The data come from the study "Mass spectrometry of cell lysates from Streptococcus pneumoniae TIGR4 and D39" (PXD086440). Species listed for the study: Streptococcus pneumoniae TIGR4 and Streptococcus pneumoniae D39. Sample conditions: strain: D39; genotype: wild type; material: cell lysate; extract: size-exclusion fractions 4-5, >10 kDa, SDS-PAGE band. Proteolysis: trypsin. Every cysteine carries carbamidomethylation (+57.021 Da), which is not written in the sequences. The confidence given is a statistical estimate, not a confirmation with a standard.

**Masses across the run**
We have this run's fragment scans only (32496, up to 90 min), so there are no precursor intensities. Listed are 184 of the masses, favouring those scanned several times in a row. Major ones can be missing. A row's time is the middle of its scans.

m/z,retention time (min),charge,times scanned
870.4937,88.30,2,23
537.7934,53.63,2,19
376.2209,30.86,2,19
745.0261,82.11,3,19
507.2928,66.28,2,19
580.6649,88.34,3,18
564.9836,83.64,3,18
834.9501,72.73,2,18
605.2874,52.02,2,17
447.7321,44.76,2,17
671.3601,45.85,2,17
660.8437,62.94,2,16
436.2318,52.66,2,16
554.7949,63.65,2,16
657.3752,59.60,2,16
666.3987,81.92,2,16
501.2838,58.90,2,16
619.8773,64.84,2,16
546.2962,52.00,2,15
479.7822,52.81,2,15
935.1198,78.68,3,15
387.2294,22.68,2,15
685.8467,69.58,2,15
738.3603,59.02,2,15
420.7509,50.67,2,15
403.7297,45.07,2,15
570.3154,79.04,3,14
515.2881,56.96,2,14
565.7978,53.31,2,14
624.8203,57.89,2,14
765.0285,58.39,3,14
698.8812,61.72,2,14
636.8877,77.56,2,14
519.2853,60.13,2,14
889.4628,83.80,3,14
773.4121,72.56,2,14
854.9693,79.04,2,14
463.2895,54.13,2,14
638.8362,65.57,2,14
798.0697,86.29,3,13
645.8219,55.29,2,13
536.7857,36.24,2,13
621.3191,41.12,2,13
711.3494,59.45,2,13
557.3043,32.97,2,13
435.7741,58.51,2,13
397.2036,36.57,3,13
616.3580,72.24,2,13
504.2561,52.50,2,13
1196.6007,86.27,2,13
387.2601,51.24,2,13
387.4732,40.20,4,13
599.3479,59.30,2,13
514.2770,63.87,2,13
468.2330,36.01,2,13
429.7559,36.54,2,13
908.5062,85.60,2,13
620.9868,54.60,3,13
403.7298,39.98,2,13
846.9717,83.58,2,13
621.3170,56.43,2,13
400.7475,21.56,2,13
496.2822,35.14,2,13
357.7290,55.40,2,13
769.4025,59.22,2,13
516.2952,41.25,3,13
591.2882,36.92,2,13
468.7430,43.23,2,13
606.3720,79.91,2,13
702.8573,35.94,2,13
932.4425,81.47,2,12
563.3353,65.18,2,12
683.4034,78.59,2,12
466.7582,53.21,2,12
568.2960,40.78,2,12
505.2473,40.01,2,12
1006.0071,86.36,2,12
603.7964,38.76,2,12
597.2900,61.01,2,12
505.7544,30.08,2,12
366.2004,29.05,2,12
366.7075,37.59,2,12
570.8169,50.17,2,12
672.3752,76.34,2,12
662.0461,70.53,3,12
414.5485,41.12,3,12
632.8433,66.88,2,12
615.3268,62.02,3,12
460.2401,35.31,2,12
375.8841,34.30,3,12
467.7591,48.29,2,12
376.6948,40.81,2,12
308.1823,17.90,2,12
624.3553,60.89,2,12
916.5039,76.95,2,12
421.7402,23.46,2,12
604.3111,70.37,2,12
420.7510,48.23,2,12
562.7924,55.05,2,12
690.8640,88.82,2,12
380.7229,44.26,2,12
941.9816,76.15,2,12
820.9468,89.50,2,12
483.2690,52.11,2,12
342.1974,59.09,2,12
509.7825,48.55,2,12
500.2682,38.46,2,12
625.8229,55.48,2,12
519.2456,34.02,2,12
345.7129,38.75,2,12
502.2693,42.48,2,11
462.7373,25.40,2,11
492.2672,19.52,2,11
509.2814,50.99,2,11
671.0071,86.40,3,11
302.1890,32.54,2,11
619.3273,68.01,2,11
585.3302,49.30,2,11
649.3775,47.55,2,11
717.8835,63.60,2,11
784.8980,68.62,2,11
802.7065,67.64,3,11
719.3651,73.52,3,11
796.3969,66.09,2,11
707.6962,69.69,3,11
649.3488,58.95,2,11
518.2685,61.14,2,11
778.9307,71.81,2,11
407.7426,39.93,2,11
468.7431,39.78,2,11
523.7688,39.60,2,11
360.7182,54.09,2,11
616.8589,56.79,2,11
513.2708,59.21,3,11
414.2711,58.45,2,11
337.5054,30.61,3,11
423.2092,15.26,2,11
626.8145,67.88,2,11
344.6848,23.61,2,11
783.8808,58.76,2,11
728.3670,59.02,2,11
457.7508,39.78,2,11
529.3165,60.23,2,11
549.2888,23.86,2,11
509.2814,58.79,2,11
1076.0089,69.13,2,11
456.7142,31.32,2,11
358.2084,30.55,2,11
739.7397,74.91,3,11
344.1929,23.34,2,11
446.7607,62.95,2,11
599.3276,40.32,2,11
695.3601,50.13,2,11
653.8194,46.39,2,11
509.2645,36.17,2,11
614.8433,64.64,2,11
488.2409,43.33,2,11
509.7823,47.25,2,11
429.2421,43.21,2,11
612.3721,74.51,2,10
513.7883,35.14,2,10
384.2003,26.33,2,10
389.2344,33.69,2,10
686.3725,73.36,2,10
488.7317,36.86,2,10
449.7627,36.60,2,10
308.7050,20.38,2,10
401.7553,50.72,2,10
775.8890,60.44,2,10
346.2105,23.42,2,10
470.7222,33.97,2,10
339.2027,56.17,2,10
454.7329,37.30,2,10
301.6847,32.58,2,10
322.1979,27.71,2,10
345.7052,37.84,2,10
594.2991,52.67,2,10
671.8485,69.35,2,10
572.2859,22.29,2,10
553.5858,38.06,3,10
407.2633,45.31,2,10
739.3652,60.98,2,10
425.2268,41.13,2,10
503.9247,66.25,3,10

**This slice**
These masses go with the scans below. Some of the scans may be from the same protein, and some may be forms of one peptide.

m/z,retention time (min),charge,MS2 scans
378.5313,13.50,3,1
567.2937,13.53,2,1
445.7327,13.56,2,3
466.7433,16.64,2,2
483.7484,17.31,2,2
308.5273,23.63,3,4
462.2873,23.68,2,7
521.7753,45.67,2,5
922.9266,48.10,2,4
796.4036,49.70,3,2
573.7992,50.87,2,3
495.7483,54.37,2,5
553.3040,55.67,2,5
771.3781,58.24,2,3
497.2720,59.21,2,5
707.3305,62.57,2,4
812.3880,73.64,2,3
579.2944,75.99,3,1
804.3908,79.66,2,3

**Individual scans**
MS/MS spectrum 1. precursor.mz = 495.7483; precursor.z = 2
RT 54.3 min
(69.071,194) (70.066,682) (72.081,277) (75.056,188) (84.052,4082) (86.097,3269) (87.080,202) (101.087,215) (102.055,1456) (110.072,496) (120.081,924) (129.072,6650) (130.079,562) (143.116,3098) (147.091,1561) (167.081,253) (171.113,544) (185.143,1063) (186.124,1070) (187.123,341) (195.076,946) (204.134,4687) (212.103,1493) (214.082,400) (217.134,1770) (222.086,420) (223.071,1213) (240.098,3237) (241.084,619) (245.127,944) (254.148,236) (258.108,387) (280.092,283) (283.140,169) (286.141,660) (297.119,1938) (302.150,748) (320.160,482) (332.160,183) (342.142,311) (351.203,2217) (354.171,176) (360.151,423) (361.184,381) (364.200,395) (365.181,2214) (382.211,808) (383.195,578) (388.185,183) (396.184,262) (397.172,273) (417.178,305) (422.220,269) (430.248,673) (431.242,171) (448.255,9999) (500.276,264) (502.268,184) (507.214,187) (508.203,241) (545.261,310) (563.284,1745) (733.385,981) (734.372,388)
Proposed sequence: EQGIDPFGK
Confidence: very high
Source protein: Lysine--tRNA ligase (lysS, Q04LI2)
Ion assignments:
70.066 imm. P
86.097 imm. L/I
102.055 a1+
120.081 imm. F
143.116 internal GI-CO
171.113 internal GI
186.124 y2-H2O+
204.134 y2+
217.134 internal PF-CO
240.098 b2-H2O+
241.084 b2-NH3+
245.127 internal PF
258.108 b2+
286.141 internal GID
297.119 b3-H2O+
302.150 internal PFG
351.203 y3+
383.195 internal GIDP
417.178 internal DPFG
422.220 y8-H2O++
430.248 y4-H2O+
448.255 y4+
563.284 y5+
733.385 y7+

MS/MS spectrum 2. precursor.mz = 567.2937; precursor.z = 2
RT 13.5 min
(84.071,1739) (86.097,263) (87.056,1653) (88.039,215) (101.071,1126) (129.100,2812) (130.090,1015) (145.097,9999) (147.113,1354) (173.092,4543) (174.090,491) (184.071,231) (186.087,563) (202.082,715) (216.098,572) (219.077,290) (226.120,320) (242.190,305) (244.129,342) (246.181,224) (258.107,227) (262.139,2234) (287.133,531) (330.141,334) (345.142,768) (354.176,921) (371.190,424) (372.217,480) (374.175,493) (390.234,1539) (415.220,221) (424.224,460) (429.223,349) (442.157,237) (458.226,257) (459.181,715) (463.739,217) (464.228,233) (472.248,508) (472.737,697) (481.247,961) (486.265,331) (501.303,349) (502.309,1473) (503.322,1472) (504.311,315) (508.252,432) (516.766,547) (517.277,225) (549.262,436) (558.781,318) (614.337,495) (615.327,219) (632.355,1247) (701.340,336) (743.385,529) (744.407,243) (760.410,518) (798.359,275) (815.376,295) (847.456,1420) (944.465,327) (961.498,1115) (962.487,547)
Proposed sequence: TANSQELKDK
Confidence: very high
Source protein: Lysine--tRNA ligase (lysS, Q04LI2)
Ion assignments:
86.097 imm. L/I
87.056 imm. N
88.039 imm. D
101.071 imm. Q
145.097 a2+
147.113 y1+
173.092 b2+
184.071 internal NS-H2O
186.087 internal AN
202.082 internal NS
216.098 internal SQ
244.129 y2-H2O+
258.107 internal QE
262.139 y2+
287.133 b3+
330.141 internal NSQ
345.142 internal SQE
371.190 internal QEL
372.217 y3-H2O+
390.234 y3+
415.220 y7-H2O++
424.224 y7++
458.226 internal SQEL
459.181 internal NSQE
472.248 y8-H2O++
472.737 y8-NH3++
481.247 y8++
503.322 y4+
508.252 y9-NH3++
516.766 y9++
558.781 precursor-NH3++
615.327 y5-NH3+
632.355 y5+
743.385 y6-NH3+
760.410 y6+
847.456 y7+
944.465 y8-NH3+
961.498 y8+

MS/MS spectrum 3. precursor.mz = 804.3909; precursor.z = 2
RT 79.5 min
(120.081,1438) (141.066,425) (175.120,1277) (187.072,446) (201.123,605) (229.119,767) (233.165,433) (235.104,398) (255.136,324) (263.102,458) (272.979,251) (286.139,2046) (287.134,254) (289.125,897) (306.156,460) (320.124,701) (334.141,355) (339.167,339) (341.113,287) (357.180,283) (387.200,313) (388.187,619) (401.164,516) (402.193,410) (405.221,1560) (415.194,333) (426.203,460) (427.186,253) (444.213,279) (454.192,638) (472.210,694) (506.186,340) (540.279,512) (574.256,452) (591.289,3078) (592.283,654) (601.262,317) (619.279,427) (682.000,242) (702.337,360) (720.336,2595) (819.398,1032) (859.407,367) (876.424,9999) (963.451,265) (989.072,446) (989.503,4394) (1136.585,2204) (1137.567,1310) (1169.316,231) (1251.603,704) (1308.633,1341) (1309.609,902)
Proposed sequence: ADLGDFLGVEGEVMR
Confidence: very high
Source protein: Lysine--tRNA ligase (lysS, Q04LI2)
Ion assignments:
120.081 imm. F
175.120 y1+
187.072 b2+
201.123 internal DL-CO
229.119 internal DL
263.102 internal DF
286.139 internal DLG
306.156 y2+
320.124 internal GDF
339.167 b4-H2O+
357.180 b4+
401.164 internal DLGD
405.221 y3+
454.192 b5-H2O+
472.210 b5+
574.256 y5-NH3+
591.289 y5+
601.262 b6-H2O+
619.279 b6+
702.337 y6-H2O+
720.336 y6+
819.398 y7+
859.407 y8-NH3+
876.424 y8+
989.503 y9+
1136.585 y10+
1251.603 y11+
1308.633 y12+

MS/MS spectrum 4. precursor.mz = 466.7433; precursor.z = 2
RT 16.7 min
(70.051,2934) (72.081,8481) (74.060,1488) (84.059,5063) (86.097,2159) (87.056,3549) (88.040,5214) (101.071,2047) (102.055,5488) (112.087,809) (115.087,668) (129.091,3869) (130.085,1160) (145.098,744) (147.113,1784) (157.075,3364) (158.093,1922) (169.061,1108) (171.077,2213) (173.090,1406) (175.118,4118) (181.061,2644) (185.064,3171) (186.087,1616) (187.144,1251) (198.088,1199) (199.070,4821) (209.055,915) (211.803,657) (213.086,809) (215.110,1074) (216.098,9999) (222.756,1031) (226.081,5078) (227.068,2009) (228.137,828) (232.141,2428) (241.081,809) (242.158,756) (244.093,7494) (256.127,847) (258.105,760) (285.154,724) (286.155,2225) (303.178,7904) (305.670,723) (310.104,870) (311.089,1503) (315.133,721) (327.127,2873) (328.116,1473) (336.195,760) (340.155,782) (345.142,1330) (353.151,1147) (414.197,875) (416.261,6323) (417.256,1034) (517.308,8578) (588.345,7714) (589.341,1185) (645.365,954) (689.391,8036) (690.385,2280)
Proposed sequence: NETATIAGR
Confidence: very high
Source protein: Lysine--tRNA ligase (lysS, Q04LI2)
Ion assignments:
74.060 imm. T
86.097 imm. L/I
87.056 a1+
102.055 imm. E
112.087 imm. R-NH3
145.098 internal TA-CO
158.093 y1-NH3+
173.090 internal TA
175.118 y1+
215.110 y2-NH3+
216.098 a2+
226.081 b2-H2O+
227.068 b2-NH3+
232.141 y2+
244.093 b2+
303.178 y3+
327.127 b3-H2O+
328.116 b3-NH3+
336.195 y7-H2O++
345.142 b3+
416.261 y4+
517.308 y5+
588.345 y6+
689.391 y7+

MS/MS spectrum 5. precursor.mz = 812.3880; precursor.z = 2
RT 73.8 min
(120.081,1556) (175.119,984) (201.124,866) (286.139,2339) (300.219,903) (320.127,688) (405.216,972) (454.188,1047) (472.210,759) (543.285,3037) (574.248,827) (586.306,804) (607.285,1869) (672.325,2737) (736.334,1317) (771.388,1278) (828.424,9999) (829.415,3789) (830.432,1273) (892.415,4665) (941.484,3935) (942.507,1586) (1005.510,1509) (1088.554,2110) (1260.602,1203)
Relative to scan 3, the neutral mass is about 15.99 Da heavier. Recurring here: that scan's b5+ and y1+. Shifted by that mass: scan 3's y5+ to 607.285, y6+ to 736.334, y8+ to 892.415, y9+ to 1005.510.
Proposed sequence: ADLGDFLGVEGEVM(+15.99)R
Confidence: high
Source protein: Lysine--tRNA ligase (lysS, Q04LI2)
Ion assignments:
120.081 imm. F
175.119 y1+
286.139 internal DLG
320.127 internal GDF
454.188 b5-H2O+
472.210 b5+
607.285 y5+
736.334 y6+
828.424 y8-CH4SO+
892.415 y8+
1005.510 y9+

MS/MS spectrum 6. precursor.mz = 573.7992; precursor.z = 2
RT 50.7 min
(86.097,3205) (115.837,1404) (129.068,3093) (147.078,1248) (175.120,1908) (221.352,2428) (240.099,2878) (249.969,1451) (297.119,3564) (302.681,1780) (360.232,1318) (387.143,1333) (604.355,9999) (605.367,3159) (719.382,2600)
Relative to scan 1, this peptide measures about 156.10 Da heavier. Shifted by that mass: scan 1's y2+ to 360.232 (y3+ here), y4+ to 604.355 (y5+ here), y5+ to 719.382 (y6+ here).
Proposed sequence: EQGIDPFGKR
Confidence: high
Source protein: Lysine--tRNA ligase (lysS, Q04LI2)
Ion assignments:
86.097 imm. L/I
175.120 y1+
240.099 b2-H2O+
297.119 b3-H2O+
302.681 y5++
360.232 y3+
604.355 y5+
719.382 y6+

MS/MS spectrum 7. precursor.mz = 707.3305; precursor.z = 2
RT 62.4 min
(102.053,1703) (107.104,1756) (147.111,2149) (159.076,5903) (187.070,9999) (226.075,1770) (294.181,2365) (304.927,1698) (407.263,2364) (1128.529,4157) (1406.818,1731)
Proposed sequence: DAVGEENYEIFK
Confidence: high
Source protein: Lysine--tRNA ligase (lysS, Q04LI2)
Ion assignments:
102.053 imm. E
147.111 y1+
159.076 a2+
187.070 b2+
294.181 y2+
407.263 y3+
1128.529 y9+

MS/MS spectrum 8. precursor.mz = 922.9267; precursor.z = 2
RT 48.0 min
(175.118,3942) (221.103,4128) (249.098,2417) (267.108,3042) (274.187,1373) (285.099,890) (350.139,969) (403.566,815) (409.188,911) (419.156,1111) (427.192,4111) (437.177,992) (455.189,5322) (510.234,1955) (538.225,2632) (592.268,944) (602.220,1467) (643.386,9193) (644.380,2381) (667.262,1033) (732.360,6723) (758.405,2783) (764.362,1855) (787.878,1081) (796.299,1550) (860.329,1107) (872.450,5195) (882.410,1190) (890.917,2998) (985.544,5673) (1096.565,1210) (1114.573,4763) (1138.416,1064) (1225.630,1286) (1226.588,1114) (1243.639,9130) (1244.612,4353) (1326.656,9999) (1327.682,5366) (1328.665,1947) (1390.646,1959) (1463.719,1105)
Proposed sequence: STEHM(+15.99)EELNDQQIVR
Confidence: very high
Source protein: Lysine--tRNA ligase (lysS, Q04LI2)
Ion assignments:
175.118 y1+
249.098 internal EH-H2O
267.108 internal EH
274.187 y2+
285.099 internal HM(+15.99)
427.192 a4+
437.177 b4-H2O+
455.189 b4+
538.225 b5-CH4SO+
602.220 b5+
643.386 y5+
667.262 b6-CH4SO+
732.360 y12-CH4SO++
758.405 y6+
764.362 y12++
872.450 y7+
890.917 precursor-CH4SO++
985.544 y8+
1096.565 y9-H2O+
1114.573 y9+
1225.630 y10-H2O+
1226.588 y10-NH3+
1243.639 y10+
1326.656 y11-CH4SO+
1390.646 y11+
1463.719 y12-CH4SO+

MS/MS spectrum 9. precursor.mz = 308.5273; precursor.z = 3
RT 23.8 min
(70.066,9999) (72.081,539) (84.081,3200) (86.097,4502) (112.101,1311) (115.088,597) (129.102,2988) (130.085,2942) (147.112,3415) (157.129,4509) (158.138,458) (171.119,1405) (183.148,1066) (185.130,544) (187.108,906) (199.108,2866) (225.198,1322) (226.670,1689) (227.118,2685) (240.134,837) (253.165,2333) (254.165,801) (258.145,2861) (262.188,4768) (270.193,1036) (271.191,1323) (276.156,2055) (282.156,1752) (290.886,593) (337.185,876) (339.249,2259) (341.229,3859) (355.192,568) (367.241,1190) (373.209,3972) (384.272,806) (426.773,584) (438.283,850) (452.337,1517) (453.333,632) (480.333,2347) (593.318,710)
Proposed sequence: ALRPLPEK
Confidence: very high
Source protein: Lysine--tRNA ligase (lysS, Q04LI2)
Ion assignments:
70.066 imm. P
84.081 imm. K-NH3
86.097 imm. L/I
129.102 y1-H2O+
130.085 y1-NH3+
147.112 y1+
171.119 b3++
185.130 b2+
187.108 y3++
258.145 y2-H2O+
270.193 internal LR
276.156 y2+
341.229 b3+
373.209 y3+
426.773 y7++
438.283 b4+
480.333 internal LRPL

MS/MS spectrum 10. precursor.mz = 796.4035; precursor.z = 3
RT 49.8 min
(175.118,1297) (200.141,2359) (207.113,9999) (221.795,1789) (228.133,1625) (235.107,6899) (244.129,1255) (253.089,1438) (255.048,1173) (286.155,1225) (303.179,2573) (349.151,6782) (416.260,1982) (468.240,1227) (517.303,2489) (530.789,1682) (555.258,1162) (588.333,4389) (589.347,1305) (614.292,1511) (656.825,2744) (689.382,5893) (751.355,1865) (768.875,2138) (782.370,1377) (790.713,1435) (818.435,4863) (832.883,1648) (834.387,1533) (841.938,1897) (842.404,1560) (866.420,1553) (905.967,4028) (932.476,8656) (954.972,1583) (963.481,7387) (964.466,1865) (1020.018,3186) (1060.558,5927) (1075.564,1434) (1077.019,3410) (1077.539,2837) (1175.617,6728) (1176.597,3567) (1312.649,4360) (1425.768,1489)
Relative to scan 4, this peptide measures about 1454.72 Da heavier. Recurring here: scan 4's y1+, y3+, y4+, y5+ and y7+.
Proposed sequence: YANLDKEQLHDKNETATIAGR
Confidence: very high
Source protein: Lysine--tRNA ligase (lysS, Q04LI2)
Ion assignments:
175.118 y1+
207.113 a2+
228.133 internal NL
235.107 b2+
244.129 internal DK
286.155 y3-NH3+
303.179 y3+
349.151 b3+
416.260 y4+
517.303 y5+
530.789 y10++
656.825 y12++
689.382 y7+
790.713 precursor-NH3+++
818.435 y8+
834.387 b7+
841.938 y15++
905.967 y16++
932.476 y9+
954.972 y17-NH3++
963.481 y17++
1020.018 y18++
1060.558 y10+
1175.617 y11+
1312.649 y12+
1425.768 y13+

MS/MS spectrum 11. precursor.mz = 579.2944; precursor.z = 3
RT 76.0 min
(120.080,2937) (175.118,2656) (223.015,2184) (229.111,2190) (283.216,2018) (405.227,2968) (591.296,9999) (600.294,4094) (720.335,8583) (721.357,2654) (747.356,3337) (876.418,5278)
Relative to scan 3, the neutral mass is about 128.09 Da heavier. Recurring here: scan 3's y1+, y3+, y5+, y6+ and y8+. Moved by the same mass: scan 3's b5+ to 600.294 (b6+ here).
Proposed sequence: KADLGDFLGVEGEVMR
Confidence: high
Source protein: Lysine--tRNA ligase (lysS, Q04LI2)
Ion assignments:
120.080 imm. F
175.118 y1+
405.227 y3+
591.296 y5+
600.294 b6+
720.335 y6+
747.356 b7+
876.418 y8+

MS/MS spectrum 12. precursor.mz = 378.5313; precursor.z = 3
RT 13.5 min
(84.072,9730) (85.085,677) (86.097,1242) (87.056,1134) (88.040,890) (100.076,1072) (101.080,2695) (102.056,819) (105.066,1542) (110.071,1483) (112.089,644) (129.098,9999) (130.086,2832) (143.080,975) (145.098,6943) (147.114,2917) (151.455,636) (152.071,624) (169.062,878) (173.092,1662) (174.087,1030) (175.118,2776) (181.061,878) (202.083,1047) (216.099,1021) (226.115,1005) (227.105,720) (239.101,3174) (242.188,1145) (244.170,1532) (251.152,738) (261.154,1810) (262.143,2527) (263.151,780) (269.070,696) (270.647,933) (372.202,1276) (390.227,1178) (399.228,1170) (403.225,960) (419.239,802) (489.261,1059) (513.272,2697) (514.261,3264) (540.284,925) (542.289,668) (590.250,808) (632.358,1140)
The same neutral mass as scan 2, in a different charge state and at about the same time. The peaks in common include scan 2's b2+, y1+, y2+, y3+ and y5+.
Proposed sequence: TANSQELKDK
Confidence: very high
Source protein: Lysine--tRNA ligase (lysS, Q04LI2)
Ion assignments:
86.097 imm. L/I
87.056 imm. N
88.040 imm. D
102.056 imm. E
130.086 y1-NH3+
145.098 a2+
147.114 y1+
173.092 b2+
262.143 y2+
372.202 y6-NH3++
390.227 y3+
632.358 y5+

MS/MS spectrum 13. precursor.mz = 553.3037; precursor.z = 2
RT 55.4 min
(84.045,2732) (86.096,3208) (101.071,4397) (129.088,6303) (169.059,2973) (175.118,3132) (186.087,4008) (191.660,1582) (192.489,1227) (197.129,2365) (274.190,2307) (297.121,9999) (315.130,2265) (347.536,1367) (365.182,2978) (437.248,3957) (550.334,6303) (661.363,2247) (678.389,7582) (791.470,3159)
Proposed sequence: EGQIQIYVR
Confidence: very high
Source protein: Lysine--tRNA ligase (lysS, Q04LI2)
Ion assignments:
84.045 imm. E-H2O
86.096 imm. L/I
101.071 imm. Q
169.059 b2-H2O+
175.118 y1+
186.087 internal GQ
274.190 y2+
297.121 b3-H2O+
315.130 b3+
437.248 y3+
550.334 y4+
661.363 y5-NH3+
678.389 y5+
791.470 y6+

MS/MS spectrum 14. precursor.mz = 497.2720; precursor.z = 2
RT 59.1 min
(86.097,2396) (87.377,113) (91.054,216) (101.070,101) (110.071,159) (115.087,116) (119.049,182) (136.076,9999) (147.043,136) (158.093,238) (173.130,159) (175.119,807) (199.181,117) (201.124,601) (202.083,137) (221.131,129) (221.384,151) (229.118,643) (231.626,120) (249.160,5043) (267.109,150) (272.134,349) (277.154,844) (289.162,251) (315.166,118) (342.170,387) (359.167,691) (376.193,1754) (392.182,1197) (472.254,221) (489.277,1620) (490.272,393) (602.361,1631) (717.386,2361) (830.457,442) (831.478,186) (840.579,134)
Proposed sequence: YLDLISNR
Confidence: very high
Source protein: Lysine--tRNA ligase (lysS, Q04LI2)
Ion assignments:
86.097 imm. L/I
136.076 imm. Y
158.093 y1-NH3+
173.130 internal IS-CO
175.119 y1+
201.124 internal IS
202.083 internal SN
229.118 internal LD
249.160 a2+
272.134 y2-NH3+
277.154 b2+
289.162 y2+
315.166 internal ISN
359.167 y3-NH3+
376.193 y3+
392.182 b3+
472.254 y4-NH3+
489.277 y4+
602.361 y5+
717.386 y6+

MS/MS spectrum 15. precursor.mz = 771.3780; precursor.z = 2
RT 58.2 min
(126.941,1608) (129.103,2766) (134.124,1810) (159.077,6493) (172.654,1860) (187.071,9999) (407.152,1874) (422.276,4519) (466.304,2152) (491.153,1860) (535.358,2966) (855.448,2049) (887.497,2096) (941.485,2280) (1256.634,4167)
Relative to scan 7, this peptide measures about 128.10 Da heavier. Shared peaks include that scan's b2+. Moved by the same mass: that scan's y2+ to 422.276 (y3+ here), y3+ to 535.358 (y4+ here), y9+ to 1256.634 (y10+ here).
Proposed sequence: DAVGEENYEIFKK
Confidence: high
Source protein: Lysine--tRNA ligase (lysS, Q04LI2)
Ion assignments:
129.103 y1-H2O+
159.077 a2+
187.071 b2+
422.276 y3+
535.358 y4+
1256.634 y10+

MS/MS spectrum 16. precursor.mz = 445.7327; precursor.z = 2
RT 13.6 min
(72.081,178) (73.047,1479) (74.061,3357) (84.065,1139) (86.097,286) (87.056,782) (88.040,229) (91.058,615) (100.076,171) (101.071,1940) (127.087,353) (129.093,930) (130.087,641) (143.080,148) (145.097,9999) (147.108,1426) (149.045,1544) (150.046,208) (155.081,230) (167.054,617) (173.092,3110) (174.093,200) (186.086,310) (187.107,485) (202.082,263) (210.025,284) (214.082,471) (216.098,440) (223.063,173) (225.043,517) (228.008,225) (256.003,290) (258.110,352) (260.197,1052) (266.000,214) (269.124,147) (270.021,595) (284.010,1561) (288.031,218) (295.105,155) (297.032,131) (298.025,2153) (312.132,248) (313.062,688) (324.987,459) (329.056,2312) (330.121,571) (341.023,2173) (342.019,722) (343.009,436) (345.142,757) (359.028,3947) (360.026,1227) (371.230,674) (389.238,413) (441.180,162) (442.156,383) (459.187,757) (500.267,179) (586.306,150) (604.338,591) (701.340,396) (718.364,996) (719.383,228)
Against scan 2, the neutral mass is about 243.12 Da lighter. Shared peaks include scan 2's b2+. Shifted by that mass: scan 2's y4+ to 260.197 (y2+ here), y5+ to 389.238 (y3+ here), y7+ to 604.338 (y5+ here), y8+ to 718.364 (y6+ here).
Proposed sequence: TANSQELK
Confidence: very high
Source protein: Lysine--tRNA ligase (lysS, Q04LI2)
Ion assignments:
74.061 a1+
86.097 imm. L/I
87.056 imm. N
101.071 imm. Q
130.087 y1-NH3+
145.097 a2+
155.081 b2-H2O+
173.092 b2+
260.197 y2+
269.124 b3-H2O+
345.142 internal SQE
371.230 y3-H2O+
389.238 y3+
459.187 internal NSQE
500.267 y4-NH3+
604.338 y5+
701.340 y6-NH3+
718.364 y6+

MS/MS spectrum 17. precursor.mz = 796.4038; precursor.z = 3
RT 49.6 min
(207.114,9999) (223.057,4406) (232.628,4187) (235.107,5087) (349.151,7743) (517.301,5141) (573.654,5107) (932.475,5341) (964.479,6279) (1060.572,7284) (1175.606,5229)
Same precursor as scan 10 and at about the same time. Recurring here: scan 10's b2+, b3+, y5+, y9+, y10+ and y11+.
Proposed sequence: YANLDKEQLHDKNETATIAGR
Confidence: high
Source protein: Lysine--tRNA ligase (lysS, Q04LI2)
Ion assignments:
207.114 a2+
235.107 b2+
349.151 b3+
517.301 y5+
932.475 y9+
1060.572 y10+
1175.606 y11+

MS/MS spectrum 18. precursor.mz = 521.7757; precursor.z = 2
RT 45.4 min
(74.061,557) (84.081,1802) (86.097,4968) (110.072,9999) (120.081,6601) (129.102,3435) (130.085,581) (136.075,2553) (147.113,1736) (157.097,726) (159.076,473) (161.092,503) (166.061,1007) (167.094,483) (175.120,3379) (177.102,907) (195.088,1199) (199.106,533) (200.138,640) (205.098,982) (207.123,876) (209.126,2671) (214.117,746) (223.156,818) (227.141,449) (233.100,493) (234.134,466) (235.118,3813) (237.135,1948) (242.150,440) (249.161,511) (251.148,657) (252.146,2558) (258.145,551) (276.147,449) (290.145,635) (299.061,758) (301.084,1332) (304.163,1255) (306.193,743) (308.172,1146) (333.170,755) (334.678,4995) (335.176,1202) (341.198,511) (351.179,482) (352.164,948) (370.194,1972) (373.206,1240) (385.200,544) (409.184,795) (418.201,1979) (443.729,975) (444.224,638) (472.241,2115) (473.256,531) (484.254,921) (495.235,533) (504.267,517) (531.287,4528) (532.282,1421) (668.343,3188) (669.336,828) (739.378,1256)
Proposed sequence: VGFAHLQDR
Confidence: very high
Source protein: Lysine--tRNA ligase (lysS, Q04LI2)
Ion assignments:
86.097 imm. L/I
110.072 imm. H
120.081 imm. F
129.102 a2+
157.097 b2+
175.120 y1+
177.102 internal GF-CO
205.098 internal GF
223.156 internal HL-CO
242.150 internal LQ
251.148 internal HL
290.145 y2+
304.163 b3+
334.678 y5++
370.194 y6++
418.201 y3+
443.729 y7++
472.241 y8++
531.287 y4+
668.343 y5+
739.378 y6+

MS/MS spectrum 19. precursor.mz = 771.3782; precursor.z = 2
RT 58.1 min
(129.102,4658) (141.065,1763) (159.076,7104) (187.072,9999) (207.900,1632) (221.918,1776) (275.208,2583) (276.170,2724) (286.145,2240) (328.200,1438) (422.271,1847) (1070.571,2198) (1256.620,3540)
The same precursor as scan 15 and at about the same time. The peaks in common include that scan's b2+, y3+ and y10+.
Proposed sequence: DAVGEENYEIFKK
Confidence: high
Source protein: Lysine--tRNA ligase (lysS, Q04LI2)
Ion assignments:
129.102 y1-H2O+
159.076 a2+
187.072 b2+
275.208 y2+
276.170 internal FK
286.145 b3+
422.271 y3+
1070.571 y8+
1256.620 y10+

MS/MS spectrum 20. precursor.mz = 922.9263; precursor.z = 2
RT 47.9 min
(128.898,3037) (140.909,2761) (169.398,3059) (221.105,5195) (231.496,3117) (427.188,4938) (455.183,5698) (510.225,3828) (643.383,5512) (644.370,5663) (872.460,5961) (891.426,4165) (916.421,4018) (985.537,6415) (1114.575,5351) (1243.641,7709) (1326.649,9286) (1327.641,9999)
Same precursor as scan 8 and at about the same time. Shared peaks include that scan's b4+, y5+, y7+, y8+, y9+ and y10+.
Proposed sequence: STEHM(+15.99)EELNDQQIVR
Confidence: high
Source protein: Lysine--tRNA ligase (lysS, Q04LI2)
Ion assignments:
427.188 a4+
455.183 b4+
643.383 y5+
872.460 y7+
985.537 y8+
1114.575 y9+
1243.641 y10+
1326.649 y11-CH4SO+
1327.641 y11-CH4SO+ isotope

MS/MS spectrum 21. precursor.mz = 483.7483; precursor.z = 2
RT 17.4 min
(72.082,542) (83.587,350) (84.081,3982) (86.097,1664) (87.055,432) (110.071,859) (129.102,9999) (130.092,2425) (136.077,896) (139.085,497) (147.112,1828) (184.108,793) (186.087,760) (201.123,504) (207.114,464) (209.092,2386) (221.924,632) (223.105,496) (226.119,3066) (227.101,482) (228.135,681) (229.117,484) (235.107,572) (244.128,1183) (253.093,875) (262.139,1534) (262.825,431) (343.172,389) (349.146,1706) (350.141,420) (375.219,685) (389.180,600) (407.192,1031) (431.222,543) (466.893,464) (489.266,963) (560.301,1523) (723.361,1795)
Proposed sequence: DKYANLDK
Confidence: very high
Source protein: Lysine--tRNA ligase (lysS, Q04LI2)
Ion assignments:
84.081 imm. K-NH3
86.097 imm. L/I
87.055 imm. N
129.102 y1-H2O+
136.077 imm. Y
147.112 y1+
226.119 b2-H2O+
227.101 b2-NH3+
244.128 b2+
262.139 y2+
375.219 y3+
389.180 b3-H2O+
407.192 b3+
489.266 y4+
560.301 y5+
723.361 y6+

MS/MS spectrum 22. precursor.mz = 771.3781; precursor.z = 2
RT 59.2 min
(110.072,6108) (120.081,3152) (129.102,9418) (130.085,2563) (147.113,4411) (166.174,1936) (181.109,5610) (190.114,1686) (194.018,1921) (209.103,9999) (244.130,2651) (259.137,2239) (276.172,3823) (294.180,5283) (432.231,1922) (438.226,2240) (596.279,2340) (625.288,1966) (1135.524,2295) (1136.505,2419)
Proposed sequence: KDAVGEENYEIFK
Confidence: high
Source protein: Lysine--tRNA ligase (lysS, Q04LI2)
Ion assignments:
120.081 imm. F
129.102 y1-H2O+
130.085 y1-NH3+
147.113 y1+
244.130 b2+
276.172 y2-H2O+
294.180 y2+

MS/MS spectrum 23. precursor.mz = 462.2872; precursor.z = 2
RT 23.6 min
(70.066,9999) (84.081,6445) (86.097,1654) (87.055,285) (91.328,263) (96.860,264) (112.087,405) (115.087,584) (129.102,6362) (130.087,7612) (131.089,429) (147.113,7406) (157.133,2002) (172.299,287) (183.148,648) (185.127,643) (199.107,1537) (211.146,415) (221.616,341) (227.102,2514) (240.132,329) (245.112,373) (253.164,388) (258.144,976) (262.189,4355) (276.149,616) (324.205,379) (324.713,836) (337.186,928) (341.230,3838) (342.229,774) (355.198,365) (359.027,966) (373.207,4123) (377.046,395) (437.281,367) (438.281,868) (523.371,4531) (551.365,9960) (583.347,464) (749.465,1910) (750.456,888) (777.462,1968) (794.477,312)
The same neutral mass as scan 9, at another charge and at about the same time. Recurring here: scan 9's b2+, b3+, b4+, y1+ and y3+.
Proposed sequence: ALRPLPEK
Confidence: very high
Source protein: Lysine--tRNA ligase (lysS, Q04LI2)
Ion assignments:
70.066 imm. P
84.081 imm. K-NH3
86.097 imm. L/I
112.087 imm. R-NH3
129.102 y1-H2O+
130.087 y1-NH3+
131.089 y1-NH3+ isotope
147.113 y1+
157.133 a2+
185.127 b2+
199.107 internal PE-CO
227.102 internal PE
258.144 y2-H2O+
324.205 b3-NH3+
324.713 b6++
341.230 b3+
355.198 y3-H2O+
373.207 y3+
438.281 b4+
523.371 a5+
551.365 b5+
583.347 y5+
749.465 a7+
777.462 b7+

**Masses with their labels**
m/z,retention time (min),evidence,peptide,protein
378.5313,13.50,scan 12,TANSQELKDK,lysS
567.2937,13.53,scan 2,TANSQELKDK,lysS
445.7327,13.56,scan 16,TANSQELK,lysS
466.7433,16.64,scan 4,NETATIAGR,lysS
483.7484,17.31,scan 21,DKYANLDK,lysS
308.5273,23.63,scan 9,ALRPLPEK,lysS
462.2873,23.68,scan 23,ALRPLPEK,lysS
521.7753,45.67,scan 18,VGFAHLQDR,lysS
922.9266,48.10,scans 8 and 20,STEHM(+15.99)EELNDQQIVR,lysS
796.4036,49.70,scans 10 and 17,YANLDKEQLHDKNETATIAGR,lysS
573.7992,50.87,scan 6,EQGIDPFGKR,lysS
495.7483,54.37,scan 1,EQGIDPFGK,lysS
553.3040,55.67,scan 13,EGQIQIYVR,lysS
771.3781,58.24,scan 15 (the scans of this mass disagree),DAVGEENYEIFKK,lysS
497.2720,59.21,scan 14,YLDLISNR,lysS
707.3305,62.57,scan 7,DAVGEENYEIFK,lysS
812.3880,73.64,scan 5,ADLGDFLGVEGEVM(+15.99)R,lysS
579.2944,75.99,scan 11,KADLGDFLGVEGEVMR,lysS
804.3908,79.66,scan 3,ADLGDFLGVEGEVMR,lysS

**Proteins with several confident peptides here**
- Scans 1, 2, 3, 4, 5, 6, 7, 8, 9, 10, 11, 12, 13, 14, 15, 16, 17, 18, 19, 20, 21, 22 and 23: 17 peptides of Lysine--tRNA ligase (lysS, Q04LI2). These scans cover residues 2-16, 25-34, 38-68, 78-124, 143-150 and 165-172 of its 496 residues.